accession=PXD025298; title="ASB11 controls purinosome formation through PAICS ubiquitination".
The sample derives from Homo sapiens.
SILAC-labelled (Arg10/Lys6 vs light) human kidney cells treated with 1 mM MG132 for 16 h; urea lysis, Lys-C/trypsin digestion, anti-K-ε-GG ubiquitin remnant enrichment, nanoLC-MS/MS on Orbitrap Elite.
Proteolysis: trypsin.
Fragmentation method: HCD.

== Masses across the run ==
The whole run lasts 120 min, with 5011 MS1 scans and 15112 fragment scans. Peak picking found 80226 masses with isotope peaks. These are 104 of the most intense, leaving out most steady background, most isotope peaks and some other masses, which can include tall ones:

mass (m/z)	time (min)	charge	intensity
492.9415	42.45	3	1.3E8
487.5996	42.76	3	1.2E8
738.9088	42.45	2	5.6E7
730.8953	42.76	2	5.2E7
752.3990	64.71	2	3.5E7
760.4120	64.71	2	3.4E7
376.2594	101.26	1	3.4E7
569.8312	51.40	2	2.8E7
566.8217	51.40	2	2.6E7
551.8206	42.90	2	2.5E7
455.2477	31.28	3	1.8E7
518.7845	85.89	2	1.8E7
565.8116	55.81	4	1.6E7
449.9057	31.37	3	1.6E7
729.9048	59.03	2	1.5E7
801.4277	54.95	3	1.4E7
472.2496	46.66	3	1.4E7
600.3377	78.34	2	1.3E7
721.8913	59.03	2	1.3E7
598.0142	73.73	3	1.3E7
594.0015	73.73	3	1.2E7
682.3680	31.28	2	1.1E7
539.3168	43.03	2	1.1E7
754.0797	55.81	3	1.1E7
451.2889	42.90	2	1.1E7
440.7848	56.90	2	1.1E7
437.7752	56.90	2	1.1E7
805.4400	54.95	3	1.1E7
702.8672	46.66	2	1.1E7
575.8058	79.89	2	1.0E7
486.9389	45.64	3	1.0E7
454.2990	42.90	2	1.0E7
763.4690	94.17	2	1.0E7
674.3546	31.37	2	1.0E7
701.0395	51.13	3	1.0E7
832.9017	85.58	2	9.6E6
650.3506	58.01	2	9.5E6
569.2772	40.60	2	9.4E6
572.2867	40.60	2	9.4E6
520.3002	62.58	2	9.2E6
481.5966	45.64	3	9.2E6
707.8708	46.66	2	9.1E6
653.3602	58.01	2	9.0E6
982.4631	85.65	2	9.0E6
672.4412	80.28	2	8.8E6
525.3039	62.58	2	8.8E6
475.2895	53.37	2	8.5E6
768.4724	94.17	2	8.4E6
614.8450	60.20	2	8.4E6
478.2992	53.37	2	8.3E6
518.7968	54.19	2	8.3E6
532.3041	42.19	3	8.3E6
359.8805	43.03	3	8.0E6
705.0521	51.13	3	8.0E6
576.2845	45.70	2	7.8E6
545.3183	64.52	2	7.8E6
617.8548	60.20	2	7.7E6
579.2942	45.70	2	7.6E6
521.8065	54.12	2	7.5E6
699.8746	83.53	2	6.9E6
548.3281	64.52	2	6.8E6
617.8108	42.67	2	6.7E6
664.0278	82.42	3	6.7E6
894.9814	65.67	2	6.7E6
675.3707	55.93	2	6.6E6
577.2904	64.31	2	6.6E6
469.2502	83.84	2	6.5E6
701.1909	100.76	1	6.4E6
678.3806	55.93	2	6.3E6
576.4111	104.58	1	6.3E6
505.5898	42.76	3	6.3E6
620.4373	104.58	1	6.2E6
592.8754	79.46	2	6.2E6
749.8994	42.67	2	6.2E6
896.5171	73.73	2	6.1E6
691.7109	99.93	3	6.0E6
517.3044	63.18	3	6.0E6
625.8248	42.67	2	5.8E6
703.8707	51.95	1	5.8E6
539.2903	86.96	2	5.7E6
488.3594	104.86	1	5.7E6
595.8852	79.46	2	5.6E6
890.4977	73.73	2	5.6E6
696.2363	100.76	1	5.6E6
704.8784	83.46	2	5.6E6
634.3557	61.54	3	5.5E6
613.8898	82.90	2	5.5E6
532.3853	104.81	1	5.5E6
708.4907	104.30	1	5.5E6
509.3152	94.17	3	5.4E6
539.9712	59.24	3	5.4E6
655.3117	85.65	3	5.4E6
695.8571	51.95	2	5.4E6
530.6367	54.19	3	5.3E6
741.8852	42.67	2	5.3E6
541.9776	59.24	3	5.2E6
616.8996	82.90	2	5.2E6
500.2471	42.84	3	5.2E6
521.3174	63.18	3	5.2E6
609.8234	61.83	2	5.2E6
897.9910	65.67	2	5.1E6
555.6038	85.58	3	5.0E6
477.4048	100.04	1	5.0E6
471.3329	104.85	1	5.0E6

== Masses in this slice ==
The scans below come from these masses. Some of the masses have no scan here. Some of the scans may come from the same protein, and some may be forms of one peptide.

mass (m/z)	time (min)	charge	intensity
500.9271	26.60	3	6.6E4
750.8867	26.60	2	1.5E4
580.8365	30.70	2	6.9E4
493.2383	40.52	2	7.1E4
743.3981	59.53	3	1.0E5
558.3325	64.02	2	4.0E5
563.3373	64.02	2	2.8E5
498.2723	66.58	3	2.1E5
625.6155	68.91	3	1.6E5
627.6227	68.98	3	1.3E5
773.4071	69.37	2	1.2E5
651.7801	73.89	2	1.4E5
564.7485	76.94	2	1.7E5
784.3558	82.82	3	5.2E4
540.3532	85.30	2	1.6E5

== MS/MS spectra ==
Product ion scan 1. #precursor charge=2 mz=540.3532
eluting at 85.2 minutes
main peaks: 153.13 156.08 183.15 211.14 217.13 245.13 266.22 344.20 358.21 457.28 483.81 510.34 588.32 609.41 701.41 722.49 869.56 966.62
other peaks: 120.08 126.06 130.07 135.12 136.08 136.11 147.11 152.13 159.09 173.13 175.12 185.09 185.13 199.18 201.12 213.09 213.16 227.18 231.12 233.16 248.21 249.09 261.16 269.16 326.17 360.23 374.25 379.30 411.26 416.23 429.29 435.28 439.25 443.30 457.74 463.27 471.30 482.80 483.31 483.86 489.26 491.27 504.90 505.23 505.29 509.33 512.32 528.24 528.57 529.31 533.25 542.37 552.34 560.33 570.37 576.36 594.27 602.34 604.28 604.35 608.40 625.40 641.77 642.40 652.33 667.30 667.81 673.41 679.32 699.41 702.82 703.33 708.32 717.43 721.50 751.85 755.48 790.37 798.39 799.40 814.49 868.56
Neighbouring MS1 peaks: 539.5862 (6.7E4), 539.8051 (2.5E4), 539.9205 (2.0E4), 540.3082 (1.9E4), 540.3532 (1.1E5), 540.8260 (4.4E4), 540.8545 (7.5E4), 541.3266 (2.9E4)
Fragment ions: 153.13 y1, 266.22 y2, 379.30 y3, 510.34 y4, 609.41 y5, 722.49 y6, 869.56 y7, 435.28 y7²⁺, 966.62 y8, 483.81 y8²⁺, 211.14 b2, 358.21 b3, 471.30 b4, 570.37 b5, 701.41 b6, 814.49 b7, 135.12 y1-H2O, 136.11 y1-NH3, 248.21 y2-H2O, 183.15 a2, 443.30 a4, 542.37 a5, 673.41 a6, 199.18 internal-II-CO, 213.16 internal-LV, 217.13 internal-PF-CO, 227.18 internal-II, 231.12 internal-VM, 233.16 internal-FL-CO, 245.13 internal-PF, 261.16 internal-FL, 344.20 internal-LVM, 360.23 internal-FLV, 457.28 internal-PFLV, 491.27 internal-FLVM, 588.32 internal-PFLVM, 120.08 immonium F
Interpretation: LPFLVMIIK[Label:13C(6)]
Estimated probability: 0.99
From: Cilia- and flagella-associated protein 20 (CFAP20, Q9Y6A4)

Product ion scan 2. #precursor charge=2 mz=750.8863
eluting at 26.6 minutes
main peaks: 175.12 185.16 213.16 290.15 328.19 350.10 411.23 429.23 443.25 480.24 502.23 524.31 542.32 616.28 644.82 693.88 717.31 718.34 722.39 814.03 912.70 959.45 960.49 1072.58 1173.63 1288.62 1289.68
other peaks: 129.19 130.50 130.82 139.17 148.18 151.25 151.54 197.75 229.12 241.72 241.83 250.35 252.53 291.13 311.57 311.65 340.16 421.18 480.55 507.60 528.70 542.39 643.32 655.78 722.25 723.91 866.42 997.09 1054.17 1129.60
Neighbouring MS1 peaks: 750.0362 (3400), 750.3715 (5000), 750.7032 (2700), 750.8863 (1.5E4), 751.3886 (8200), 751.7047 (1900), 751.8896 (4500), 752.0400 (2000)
Fragment ions: 175.12 y1, 290.15 y2, 502.23 y4, 616.28 y5, 717.31 y6, 959.45 y7, 480.24 y7²⁺, 1288.62 y10, 644.82 y10²⁺, 213.16 b2, 328.19 b3, 429.23 b4, 542.32 b5, 443.25 b7²⁺, 411.23 b4-H2O, 524.31 b5-H2O, 185.16 a2, 229.12 internal-ID
Interpretation: VIDTIK[GG]TNPDDR
Estimated probability: 0.99
From: Thymidylate synthase (TYMS, P04818)

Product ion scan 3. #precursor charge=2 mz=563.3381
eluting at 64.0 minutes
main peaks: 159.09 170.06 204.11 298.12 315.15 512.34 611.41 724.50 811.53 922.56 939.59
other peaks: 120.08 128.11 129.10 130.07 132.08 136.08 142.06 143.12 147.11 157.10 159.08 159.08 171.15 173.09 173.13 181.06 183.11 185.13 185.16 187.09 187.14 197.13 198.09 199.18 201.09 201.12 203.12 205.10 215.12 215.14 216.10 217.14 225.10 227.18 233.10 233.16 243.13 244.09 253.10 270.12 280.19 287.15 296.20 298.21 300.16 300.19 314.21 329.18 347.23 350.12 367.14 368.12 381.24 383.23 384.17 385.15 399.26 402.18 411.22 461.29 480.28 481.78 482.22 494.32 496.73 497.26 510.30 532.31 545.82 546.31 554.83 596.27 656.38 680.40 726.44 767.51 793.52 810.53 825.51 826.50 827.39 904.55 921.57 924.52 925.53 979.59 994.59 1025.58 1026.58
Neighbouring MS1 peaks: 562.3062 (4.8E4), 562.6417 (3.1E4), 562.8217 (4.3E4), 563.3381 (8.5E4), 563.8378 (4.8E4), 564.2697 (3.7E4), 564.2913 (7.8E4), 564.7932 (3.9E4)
Fragment ions: 185.13 y1, 298.21 y2, 399.26 y3, 512.34 y4, 611.41 y5, 724.50 y6, 811.53 y7, 939.59 y8, 315.15 b2, 402.18 b3, 793.52 y7-H2O, 921.57 y8-H2O, 922.56 y8-NH3, 461.29 y8-H2O²⁺, 298.12 b2-NH3, 384.17 b3-H2O, 385.15 b3-NH3, 497.26 b4-H2O, 924.52 b8-NH3, 287.15 a2, 173.13 internal-SL-CO, 183.11 internal-SL-H2O, 187.14 internal-LT-CO, 197.13 internal-LT-H2O, 198.09 internal-QS-H2O, 201.12 internal-SL, 215.14 internal-LT, 216.10 internal-QS, 296.20 internal-VLT-H2O, 300.19 internal-SLV, 314.21 internal-VLT, 329.18 internal-QSL, 159.09 immonium W, 925.53 b8-NH3+i
Interpretation: WQSLVLTIR[Label:13C(6)15N(4)]
Estimated probability: 0.99
From: CDK5 regulatory subunit-associated protein 3 (CDK5RAP3, Q96JB5)

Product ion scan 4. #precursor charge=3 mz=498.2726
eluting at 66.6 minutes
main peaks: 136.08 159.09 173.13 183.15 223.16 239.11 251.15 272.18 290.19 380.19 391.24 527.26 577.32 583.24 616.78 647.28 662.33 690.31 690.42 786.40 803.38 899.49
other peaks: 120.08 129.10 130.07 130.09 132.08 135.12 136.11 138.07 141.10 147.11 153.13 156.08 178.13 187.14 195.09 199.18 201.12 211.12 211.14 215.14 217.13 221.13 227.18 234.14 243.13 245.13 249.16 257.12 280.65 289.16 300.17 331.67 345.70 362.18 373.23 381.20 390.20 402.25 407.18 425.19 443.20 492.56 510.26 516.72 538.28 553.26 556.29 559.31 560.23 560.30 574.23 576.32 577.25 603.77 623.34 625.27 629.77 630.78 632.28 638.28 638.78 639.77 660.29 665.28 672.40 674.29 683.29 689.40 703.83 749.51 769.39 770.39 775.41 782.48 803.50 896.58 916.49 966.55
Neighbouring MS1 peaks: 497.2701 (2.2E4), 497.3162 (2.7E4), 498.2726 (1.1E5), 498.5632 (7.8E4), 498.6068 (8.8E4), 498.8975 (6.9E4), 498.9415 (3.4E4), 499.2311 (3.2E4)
Fragment ions: 153.13 y1, 290.19 y2, 391.24 y3, 577.32 y4, 289.16 y4²⁺, 345.70 y5²⁺, 402.25 y6²⁺, 966.55 y7, 251.15 b2, 380.19 b3, 527.26 b4, 916.49 b7, 135.12 y1-H2O, 136.11 y1-NH3, 272.18 y2-H2O, 373.23 y3-H2O, 559.31 y4-H2O, 280.65 y4-NH3²⁺, 362.18 b3-H2O, 223.16 a2, 199.18 internal-LL-CO, 211.12 internal-TH-CO, 215.14 internal-LE-CO, 227.18 internal-LL, 239.11 internal-TH, 243.13 internal-LE, 300.17 internal-LW, 390.20 internal-LEF, 407.18 internal-WTH-H2O, 425.19 internal-WTH, 538.28 internal-LWTH, 553.26 internal-LEFY, 576.32 internal-YLLW, 120.08 immonium F, 136.08 immonium Y, 159.09 immonium W, 381.20 b3+i, 560.30 y4-H2O+i
Interpretation: HLEFYLLWTHK[Label:13C(6)]
Estimated probability: 0.99
From: Periodic tryptophan protein 2 homolog (PWP2, Q15269)

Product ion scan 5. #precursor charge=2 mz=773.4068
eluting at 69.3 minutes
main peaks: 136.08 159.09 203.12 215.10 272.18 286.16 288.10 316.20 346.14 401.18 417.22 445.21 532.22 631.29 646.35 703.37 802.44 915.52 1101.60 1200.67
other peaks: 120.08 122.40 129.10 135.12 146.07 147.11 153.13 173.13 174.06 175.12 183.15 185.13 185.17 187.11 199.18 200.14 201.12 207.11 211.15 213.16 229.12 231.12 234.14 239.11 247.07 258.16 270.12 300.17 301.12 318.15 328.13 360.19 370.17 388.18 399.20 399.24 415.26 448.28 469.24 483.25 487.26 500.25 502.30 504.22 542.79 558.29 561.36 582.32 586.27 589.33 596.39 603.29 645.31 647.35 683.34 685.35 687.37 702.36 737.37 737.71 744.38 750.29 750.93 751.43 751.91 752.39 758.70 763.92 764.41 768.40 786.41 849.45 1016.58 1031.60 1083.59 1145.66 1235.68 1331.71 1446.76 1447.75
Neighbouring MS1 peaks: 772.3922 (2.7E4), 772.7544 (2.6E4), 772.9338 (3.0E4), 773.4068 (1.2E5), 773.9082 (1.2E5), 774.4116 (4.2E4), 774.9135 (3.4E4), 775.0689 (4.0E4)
Fragment ions: 153.13 y1, 316.20 y2, 415.26 y3, 502.30 y4, 589.33 y5, 646.35 y6, 703.37 y7, 802.44 y8, 915.52 y9, 1101.60 y10, 1200.67 y11, 1331.71 y12, 215.10 b2, 346.14 b3, 445.21 b4, 631.29 b5, 744.38 b6, 135.12 y1-H2O, 1083.59 y10-H2O, 542.79 y10-NH3²⁺, 328.13 b3-H2O, 187.11 a2, 318.15 a3, 417.22 a4, 603.29 a5, 764.41 prec-H2O²⁺, 185.17 internal-IV-CO, 203.12 internal-MV-CO, 213.16 internal-IV, 231.12 internal-MV, 247.07 internal-DM, 258.16 internal-VW-CO, 272.18 internal-WI-CO, 286.16 internal-VW, 300.17 internal-WI, 399.24 internal-VWI, 532.22 internal-DMVW, 136.08 immonium Y, 159.09 immonium W
Interpretation: VDMVWIVGGSSVYK[Label:13C(6)]
Estimated probability: 0.99
From: Dihydrofolate reductase (DHFR, P00374)

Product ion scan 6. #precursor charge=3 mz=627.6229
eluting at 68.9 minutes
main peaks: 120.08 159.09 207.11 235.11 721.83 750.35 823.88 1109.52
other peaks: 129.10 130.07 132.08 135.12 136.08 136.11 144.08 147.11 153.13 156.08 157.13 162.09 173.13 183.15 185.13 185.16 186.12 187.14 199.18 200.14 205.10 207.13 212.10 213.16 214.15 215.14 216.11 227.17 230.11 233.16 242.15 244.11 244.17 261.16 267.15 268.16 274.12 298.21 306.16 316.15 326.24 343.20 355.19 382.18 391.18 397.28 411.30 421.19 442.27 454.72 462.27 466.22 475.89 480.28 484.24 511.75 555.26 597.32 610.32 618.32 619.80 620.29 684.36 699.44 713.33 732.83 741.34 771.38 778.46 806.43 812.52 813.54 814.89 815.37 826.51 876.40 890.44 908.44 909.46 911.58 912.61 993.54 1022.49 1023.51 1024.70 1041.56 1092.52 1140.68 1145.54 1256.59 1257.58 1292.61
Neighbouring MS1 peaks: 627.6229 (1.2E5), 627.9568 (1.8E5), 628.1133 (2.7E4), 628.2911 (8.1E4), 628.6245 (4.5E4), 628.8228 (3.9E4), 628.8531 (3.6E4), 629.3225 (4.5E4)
Fragment ions: 153.13 y1, 268.16 y2, 355.19 y3, 484.24 y4, 597.32 y5, 684.36 y6, 771.38 y7, 908.44 y8, 454.72 y8²⁺, 1022.49 y9, 511.75 y9²⁺, 1109.52 y10, 555.26 y10²⁺, 1256.59 y11, 721.83 y12²⁺, 750.35 y13²⁺, 823.88 y14²⁺, 235.11 b2, 382.18 b3, 135.12 y1-H2O, 136.11 y1-NH3, 466.22 y4-H2O, 890.44 y8-H2O, 713.33 y12-NH3²⁺, 741.34 y13-H2O²⁺, 815.37 y14-NH3²⁺, 421.19 b4-H2O, 207.11 a2, 205.10 internal-FG, 216.11 internal-GW-CO, 244.11 internal-GW, 391.18 internal-FGW, 120.08 immonium F, 159.09 immonium W, 909.46 y8+i, 1023.51 y9+i, 1257.58 y11+i
Interpretation: SFFGWFSNHSSIESDK[Label:13C(6)]
Estimated probability: 0.99
From: Testis-specific Y-encoded-like protein 5 (TSPYL5, Q86VY4)

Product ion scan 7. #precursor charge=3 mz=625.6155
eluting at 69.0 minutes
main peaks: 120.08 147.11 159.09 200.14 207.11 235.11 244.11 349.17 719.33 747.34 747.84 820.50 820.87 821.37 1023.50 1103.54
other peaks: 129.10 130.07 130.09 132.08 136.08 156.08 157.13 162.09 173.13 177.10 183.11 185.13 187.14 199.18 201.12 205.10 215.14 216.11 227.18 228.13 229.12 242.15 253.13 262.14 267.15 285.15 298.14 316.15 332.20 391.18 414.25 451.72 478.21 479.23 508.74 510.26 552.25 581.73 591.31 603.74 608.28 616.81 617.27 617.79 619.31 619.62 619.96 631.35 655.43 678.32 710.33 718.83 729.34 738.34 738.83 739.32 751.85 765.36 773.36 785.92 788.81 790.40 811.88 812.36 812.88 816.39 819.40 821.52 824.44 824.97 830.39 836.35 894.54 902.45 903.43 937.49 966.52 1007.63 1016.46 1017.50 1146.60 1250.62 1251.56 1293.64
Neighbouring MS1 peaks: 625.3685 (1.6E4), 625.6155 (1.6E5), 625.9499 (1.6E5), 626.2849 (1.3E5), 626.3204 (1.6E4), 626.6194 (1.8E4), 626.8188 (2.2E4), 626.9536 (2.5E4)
Relative to scan 6, the neutral mass is about 6.02 Da lighter. The peaks in common include scan 6's b2. Shifted by that mass: scan 6's y1 to 147.11, y2 to 262.14, y3 to 349.17, y4 to 478.21, y5 to 591.31.
Fragment ions: 147.11 y1, 262.14 y2, 349.17 y3, 478.21 y4, 591.31 y5, 678.32 y6, 765.36 y7, 451.72 y8²⁺, 1016.46 y9, 508.74 y9²⁺, 552.25 y10²⁺, 718.83 y12²⁺, 747.34 y13²⁺, 820.87 y14²⁺, 235.11 b2, 129.10 y1-H2O, 130.09 y1-NH3, 617.27 y11-NH3²⁺, 738.34 y13-H2O²⁺, 738.83 y13-NH3²⁺, 811.88 y14-H2O²⁺, 812.36 y14-NH3²⁺, 207.11 a2, 619.62 prec-H2O³⁺, 173.13 internal-SI-CO, 177.10 internal-FG-CO, 183.11 internal-SI-H2O, 201.12 internal-SI, 205.10 internal-FG, 216.11 internal-GW-CO, 244.11 internal-GW, 391.18 internal-FGW, 120.08 immonium F, 159.09 immonium W, 617.79 y11-NH3²⁺+i, 719.33 y12²⁺+i, 739.32 y13-NH3²⁺+i, 747.84 y13²⁺+i, 821.37 y14²⁺+i
Interpretation: SFFGWFSNHSSIESDK
Estimated probability: 0.99
From: Testis-specific Y-encoded-like protein 5 (TSPYL5, Q86VY4)

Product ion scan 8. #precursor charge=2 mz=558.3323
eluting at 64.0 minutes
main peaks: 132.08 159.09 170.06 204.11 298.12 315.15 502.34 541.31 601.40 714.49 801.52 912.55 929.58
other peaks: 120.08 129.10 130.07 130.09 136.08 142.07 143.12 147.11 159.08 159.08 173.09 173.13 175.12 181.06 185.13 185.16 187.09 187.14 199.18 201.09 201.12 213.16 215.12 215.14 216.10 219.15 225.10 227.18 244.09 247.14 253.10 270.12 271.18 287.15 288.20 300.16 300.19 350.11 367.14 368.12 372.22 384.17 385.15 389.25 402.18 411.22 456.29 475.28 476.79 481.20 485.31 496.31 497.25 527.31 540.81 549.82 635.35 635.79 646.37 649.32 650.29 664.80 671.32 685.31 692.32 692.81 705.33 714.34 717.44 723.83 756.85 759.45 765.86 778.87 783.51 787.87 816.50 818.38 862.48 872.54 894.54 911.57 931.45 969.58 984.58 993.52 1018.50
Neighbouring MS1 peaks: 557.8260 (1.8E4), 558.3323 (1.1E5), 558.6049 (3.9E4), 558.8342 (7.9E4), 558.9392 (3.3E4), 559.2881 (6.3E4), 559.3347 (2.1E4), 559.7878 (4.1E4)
Compared with scan 3, this peptide measures about 10.01 Da lighter. Shared peaks include that scan's b2 and b3. Shifted by that mass: scan 3's y1 to 175.12, y2 to 288.20, y3 to 389.25, y4 to 502.34, y5 to 601.40.
Fragment ions: 175.12 y1, 288.20 y2, 389.25 y3, 502.34 y4, 601.40 y5, 714.49 y6, 801.52 y7, 929.58 y8, 315.15 b2, 402.18 b3, 271.18 y2-NH3, 372.22 y3-NH3, 485.31 y4-NH3, 783.51 y7-H2O, 911.57 y8-H2O, 912.55 y8-NH3, 456.29 y8-H2O²⁺, 298.12 b2-NH3, 384.17 b3-H2O, 385.15 b3-NH3, 497.25 b4-H2O, 287.15 a2, 549.82 prec-NH3²⁺, 173.13 internal-SL-CO, 185.16 internal-LV-CO, 187.14 internal-LT-CO, 201.12 internal-SL, 213.16 internal-LV, 215.14 internal-LT, 216.10 internal-QS, 300.19 internal-SLV, 159.09 immonium W
Interpretation: WQSLVLTIR
Estimated probability: 0.99
From: CDK5 regulatory subunit-associated protein 3 (CDK5RAP3, Q96JB5)

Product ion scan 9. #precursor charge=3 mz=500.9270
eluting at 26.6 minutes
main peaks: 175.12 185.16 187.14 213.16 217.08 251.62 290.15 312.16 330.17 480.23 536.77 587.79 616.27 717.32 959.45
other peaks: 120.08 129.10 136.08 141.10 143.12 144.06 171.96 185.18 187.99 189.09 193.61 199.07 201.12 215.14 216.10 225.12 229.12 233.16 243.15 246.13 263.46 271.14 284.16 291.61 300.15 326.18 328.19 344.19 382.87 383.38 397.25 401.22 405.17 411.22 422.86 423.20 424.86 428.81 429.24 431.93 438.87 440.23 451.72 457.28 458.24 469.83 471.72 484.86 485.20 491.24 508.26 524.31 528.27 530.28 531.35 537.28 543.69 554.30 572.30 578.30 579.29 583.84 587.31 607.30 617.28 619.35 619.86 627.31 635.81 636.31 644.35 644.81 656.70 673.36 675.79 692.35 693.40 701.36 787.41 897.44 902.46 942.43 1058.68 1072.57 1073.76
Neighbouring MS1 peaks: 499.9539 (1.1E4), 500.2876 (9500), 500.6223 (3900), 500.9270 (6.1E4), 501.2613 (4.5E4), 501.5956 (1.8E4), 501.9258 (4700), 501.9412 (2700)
The same neutral mass as scan 2, in a different charge state and at about the same time. Recurring here: that scan's b4, y1, y2, y5, y6, y7, y7²⁺ and y10²⁺.
Fragment ions: 175.12 y1, 290.15 y2, 405.17 y3, 251.62 y4²⁺, 616.27 y5, 717.32 y6, 959.45 y7, 480.23 y7²⁺, 536.77 y8²⁺, 644.81 y10²⁺, 213.16 b2, 328.19 b3, 429.24 b4, 485.20 y4-NH3, 942.43 y7-NH3, 471.72 y7-NH3²⁺, 578.30 y9-H2O²⁺, 692.35 y11-H2O²⁺, 411.22 b4-H2O, 524.31 b5-H2O, 185.16 a2, 187.14 internal-TI-CO, 189.09 internal-DT-CO, 199.07 internal-DT-H2O, 201.12 internal-ID-CO, 215.14 internal-TI, 216.10 internal-TN, 217.08 internal-DT, 229.12 internal-ID, 312.16 internal-IDT-H2O, 326.18 internal-K[GG]T-H2O, 330.17 internal-IDT, 344.19 internal-K[GG]T, 440.23 internal-K[GG]TN-H2O, 457.28 internal-TIK[GG], 458.24 internal-K[GG]TN, 572.30 internal-DTIK[GG], 537.28 y8²⁺+i, 617.28 y5+i
Interpretation: VIDTIK[GG]TNPDDR
Estimated probability: 0.99
From: Thymidylate synthase (TYMS, P04818)

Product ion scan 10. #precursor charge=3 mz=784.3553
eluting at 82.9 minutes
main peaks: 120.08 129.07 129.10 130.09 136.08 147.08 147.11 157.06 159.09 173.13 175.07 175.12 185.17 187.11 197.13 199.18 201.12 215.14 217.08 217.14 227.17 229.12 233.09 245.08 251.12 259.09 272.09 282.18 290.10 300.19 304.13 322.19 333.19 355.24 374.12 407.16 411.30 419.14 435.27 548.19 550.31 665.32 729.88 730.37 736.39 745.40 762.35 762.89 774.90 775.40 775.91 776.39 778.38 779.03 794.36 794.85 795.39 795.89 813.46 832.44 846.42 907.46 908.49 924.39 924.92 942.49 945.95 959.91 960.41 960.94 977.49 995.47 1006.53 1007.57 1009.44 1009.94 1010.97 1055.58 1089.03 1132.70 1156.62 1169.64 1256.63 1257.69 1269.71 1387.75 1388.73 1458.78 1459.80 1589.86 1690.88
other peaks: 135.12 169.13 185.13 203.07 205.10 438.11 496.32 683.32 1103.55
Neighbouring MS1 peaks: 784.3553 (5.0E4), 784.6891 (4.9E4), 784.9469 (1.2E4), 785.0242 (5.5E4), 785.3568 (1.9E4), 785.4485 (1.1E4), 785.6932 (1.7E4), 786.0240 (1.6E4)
Fragment ions: 175.12 y1, 322.19 y2, 435.27 y3, 550.31 y4, 665.32 y5, 907.46 y6, 1006.53 y7, 1256.63 y9, 795.39 y12²⁺, 175.07 b2, 290.10 b3, 419.14 b4, 548.19 b5, 157.06 b2-H2O, 272.09 b3-H2O, 147.08 a2, 304.13 internal-TMA, 374.12 internal-DEE, 120.08 immonium F, 136.08 immonium Y, 795.89 y12²⁺+i
Interpretation: SSDEELTMAMSYVK[GG]DDIFR
Estimated probability: 0.99
From: Sequestosome-1 (SQSTM1, Q13501)

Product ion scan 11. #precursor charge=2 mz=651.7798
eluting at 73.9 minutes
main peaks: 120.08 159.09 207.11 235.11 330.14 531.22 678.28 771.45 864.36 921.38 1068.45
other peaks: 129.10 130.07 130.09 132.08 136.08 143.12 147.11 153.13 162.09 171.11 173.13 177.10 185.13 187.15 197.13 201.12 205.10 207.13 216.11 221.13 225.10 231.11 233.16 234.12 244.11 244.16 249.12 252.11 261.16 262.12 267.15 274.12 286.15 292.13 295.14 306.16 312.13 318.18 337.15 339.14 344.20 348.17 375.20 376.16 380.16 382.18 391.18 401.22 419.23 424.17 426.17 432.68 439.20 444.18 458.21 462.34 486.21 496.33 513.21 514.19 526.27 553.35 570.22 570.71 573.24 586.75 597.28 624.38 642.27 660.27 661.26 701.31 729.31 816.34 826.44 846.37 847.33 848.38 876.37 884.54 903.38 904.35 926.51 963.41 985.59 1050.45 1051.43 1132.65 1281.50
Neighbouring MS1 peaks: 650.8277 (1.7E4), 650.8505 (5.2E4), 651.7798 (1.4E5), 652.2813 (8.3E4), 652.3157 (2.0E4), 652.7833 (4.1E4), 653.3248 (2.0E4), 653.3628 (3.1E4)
Compared with scan 7, this peptide measures about 572.28 Da lighter. Recurring here: that scan's b2. Moved by the same mass, divided by the ion's charge: scan 7's y9 to 444.18 (y4 here), y12²⁺ to 432.68 (y7²⁺ here).
Fragment ions: 330.14 y3, 444.18 y4, 531.22 y5, 678.28 y6, 864.36 y7, 432.68 y7²⁺, 921.38 y8, 1068.45 y9, 235.11 b2, 382.18 b3, 439.20 b4, 312.13 y3-H2O, 426.17 y4-H2O, 513.21 y5-H2O, 514.19 y5-NH3, 660.27 y6-H2O, 661.26 y6-NH3, 847.33 y7-NH3, 424.17 y7-NH3²⁺, 903.38 y8-H2O, 904.35 y8-NH3, 1050.45 y9-H2O, 1051.43 y9-NH3, 207.11 a2, 177.10 internal-FG-CO, 205.10 internal-FG, 216.11 internal-GW-CO, 225.10 internal-HS, 244.11 internal-GW, 252.11 internal-NH, 267.15 internal-FF-CO, 295.14 internal-FF, 339.14 internal-SNH, 391.18 internal-FGW, 486.21 internal-FSNH, 120.08 immonium F, 159.09 immonium W
Interpretation: SFFGWFSNHSS
Estimated probability: 0.99
From: Testis-specific Y-encoded-like protein 5 (TSPYL5, Q86VY4)

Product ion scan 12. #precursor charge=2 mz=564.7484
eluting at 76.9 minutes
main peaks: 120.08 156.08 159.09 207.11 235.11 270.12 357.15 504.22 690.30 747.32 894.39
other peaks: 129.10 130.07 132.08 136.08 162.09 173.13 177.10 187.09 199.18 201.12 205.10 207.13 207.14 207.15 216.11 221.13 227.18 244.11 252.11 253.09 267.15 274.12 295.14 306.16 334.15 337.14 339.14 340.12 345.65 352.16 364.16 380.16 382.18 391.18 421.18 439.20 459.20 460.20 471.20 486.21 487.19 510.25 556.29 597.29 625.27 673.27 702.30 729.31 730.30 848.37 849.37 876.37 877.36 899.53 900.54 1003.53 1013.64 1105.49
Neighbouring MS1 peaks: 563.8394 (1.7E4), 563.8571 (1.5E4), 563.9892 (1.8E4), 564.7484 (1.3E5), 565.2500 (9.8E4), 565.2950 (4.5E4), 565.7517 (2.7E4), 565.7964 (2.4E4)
Relative to scan 11, the neutral mass is about 174.06 Da lighter. The peaks in common include that scan's b2, b3 and b4. Shifted by that mass: that scan's y3 to 156.08 (y1 here), y4 to 270.12 (y2 here), y5 to 357.15 (y3 here), y6 to 504.22 (y4 here), y7 to 690.30 (y5 here).
Fragment ions: 156.08 y1, 270.12 y2, 357.15 y3, 504.22 y4, 690.30 y5, 345.65 y5²⁺, 747.32 y6, 894.39 y7, 235.11 b2, 382.18 b3, 439.20 b4, 625.27 b5, 252.11 y2-H2O, 253.09 y2-NH3, 339.14 y3-H2O, 340.12 y3-NH3, 486.21 y4-H2O, 487.19 y4-NH3, 673.27 y5-NH3, 337.14 y5-NH3²⁺, 729.31 y6-H2O, 730.30 y6-NH3, 876.37 y7-H2O, 877.36 y7-NH3, 364.16 b3-H2O, 421.18 b4-H2O, 207.11 a2, 597.29 a5, 177.10 internal-FG-CO, 205.10 internal-FG, 216.11 internal-GW-CO, 244.11 internal-GW, 267.15 internal-FF-CO, 295.14 internal-FF, 306.16 internal-WF-CO, 334.15 internal-WF, 352.16 internal-FFG, 391.18 internal-FGW, 120.08 immonium F, 159.09 immonium W
Interpretation: SFFGWFSNH
Estimated probability: 0.99
From: Testis-specific Y-encoded-like protein 5 (TSPYL5, Q86VY4)

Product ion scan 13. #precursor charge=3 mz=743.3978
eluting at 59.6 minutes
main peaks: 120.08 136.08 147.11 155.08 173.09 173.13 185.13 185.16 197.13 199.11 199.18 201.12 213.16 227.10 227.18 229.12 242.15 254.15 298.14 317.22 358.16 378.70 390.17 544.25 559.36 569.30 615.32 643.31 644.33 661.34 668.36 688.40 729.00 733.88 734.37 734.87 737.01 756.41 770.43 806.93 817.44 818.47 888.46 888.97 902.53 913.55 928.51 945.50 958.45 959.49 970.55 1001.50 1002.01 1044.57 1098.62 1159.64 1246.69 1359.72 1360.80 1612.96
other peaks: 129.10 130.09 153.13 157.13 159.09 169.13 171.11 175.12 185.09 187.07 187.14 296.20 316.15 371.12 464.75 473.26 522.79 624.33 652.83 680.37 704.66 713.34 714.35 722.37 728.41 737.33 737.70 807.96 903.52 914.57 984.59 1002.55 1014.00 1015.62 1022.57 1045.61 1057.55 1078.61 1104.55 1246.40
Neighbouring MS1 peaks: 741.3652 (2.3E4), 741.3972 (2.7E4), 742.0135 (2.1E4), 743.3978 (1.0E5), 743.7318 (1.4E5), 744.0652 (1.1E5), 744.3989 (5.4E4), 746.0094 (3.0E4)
Fragment ions: 147.11 y1, 317.22 y3, 559.36 y4, 688.40 y5, 817.44 y6, 945.50 y7, 473.26 y7²⁺, 1044.57 y8, 522.79 y8²⁺, 1359.72 y11, 680.37 y11²⁺, 806.93 y14²⁺, 888.46 y15²⁺, 1001.50 y17²⁺, 227.18 b2, 129.10 y1-H2O, 130.09 y1-NH3, 464.75 y7-NH3²⁺, 199.18 a2, 254.15 internal-PGV, 298.14 internal-LSD-H2O, 316.15 internal-LSD, 390.17 internal-PEY, 544.25 internal-PEYPG, 643.31 internal-PEYPGV, 136.08 immonium Y, 888.97 y15²⁺+i, 1002.01 y17²⁺+i
Interpretation: LLPEYPGVLSDVQEEK[GG]GIK
Estimated probability: 0.99
From: Dihydrofolate reductase (DHFR, P00374)

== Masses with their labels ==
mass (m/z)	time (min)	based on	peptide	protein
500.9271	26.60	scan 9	VIDTIK[GG]TNPDDR	TYMS
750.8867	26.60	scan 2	VIDTIK[GG]TNPDDR	TYMS
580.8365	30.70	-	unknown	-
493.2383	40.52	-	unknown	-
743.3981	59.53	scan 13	LLPEYPGVLSDVQEEK[GG]GIK	DHFR
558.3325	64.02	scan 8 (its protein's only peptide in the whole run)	WQSLVLTIR	CDK5RAP3 (rests on one peptide)
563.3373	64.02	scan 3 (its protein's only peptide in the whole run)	WQSLVLTIR[Label:13C(6)15N(4)]	CDK5RAP3 (rests on one peptide)
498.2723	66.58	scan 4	HLEFYLLWTHK[Label:13C(6)]	PWP2
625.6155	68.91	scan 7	SFFGWFSNHSSIESDK	TSPYL5
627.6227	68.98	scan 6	SFFGWFSNHSSIESDK[Label:13C(6)]	TSPYL5
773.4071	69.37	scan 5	VDMVWIVGGSSVYK[Label:13C(6)]	DHFR
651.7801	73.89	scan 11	SFFGWFSNHSS	TSPYL5
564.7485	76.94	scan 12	SFFGWFSNH	TSPYL5
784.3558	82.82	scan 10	SSDEELTMAMSYVK[GG]DDIFR	SQSTM1
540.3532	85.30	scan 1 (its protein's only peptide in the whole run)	LPFLVMIIK[Label:13C(6)]	CFAP20 (rests on one peptide)

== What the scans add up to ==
- Scans 5 and 13: 2 peptides of Dihydrofolate reductase (DHFR, P00374). These scans cover residues 110-123 and 159-177 of its 187 residues.
- Scans 6, 7, 11 and 12: 3 peptides of Testis-specific Y-encoded-like protein 5 (TSPYL5, Q86VY4). These scans cover residues 349-364 of its 417 residues.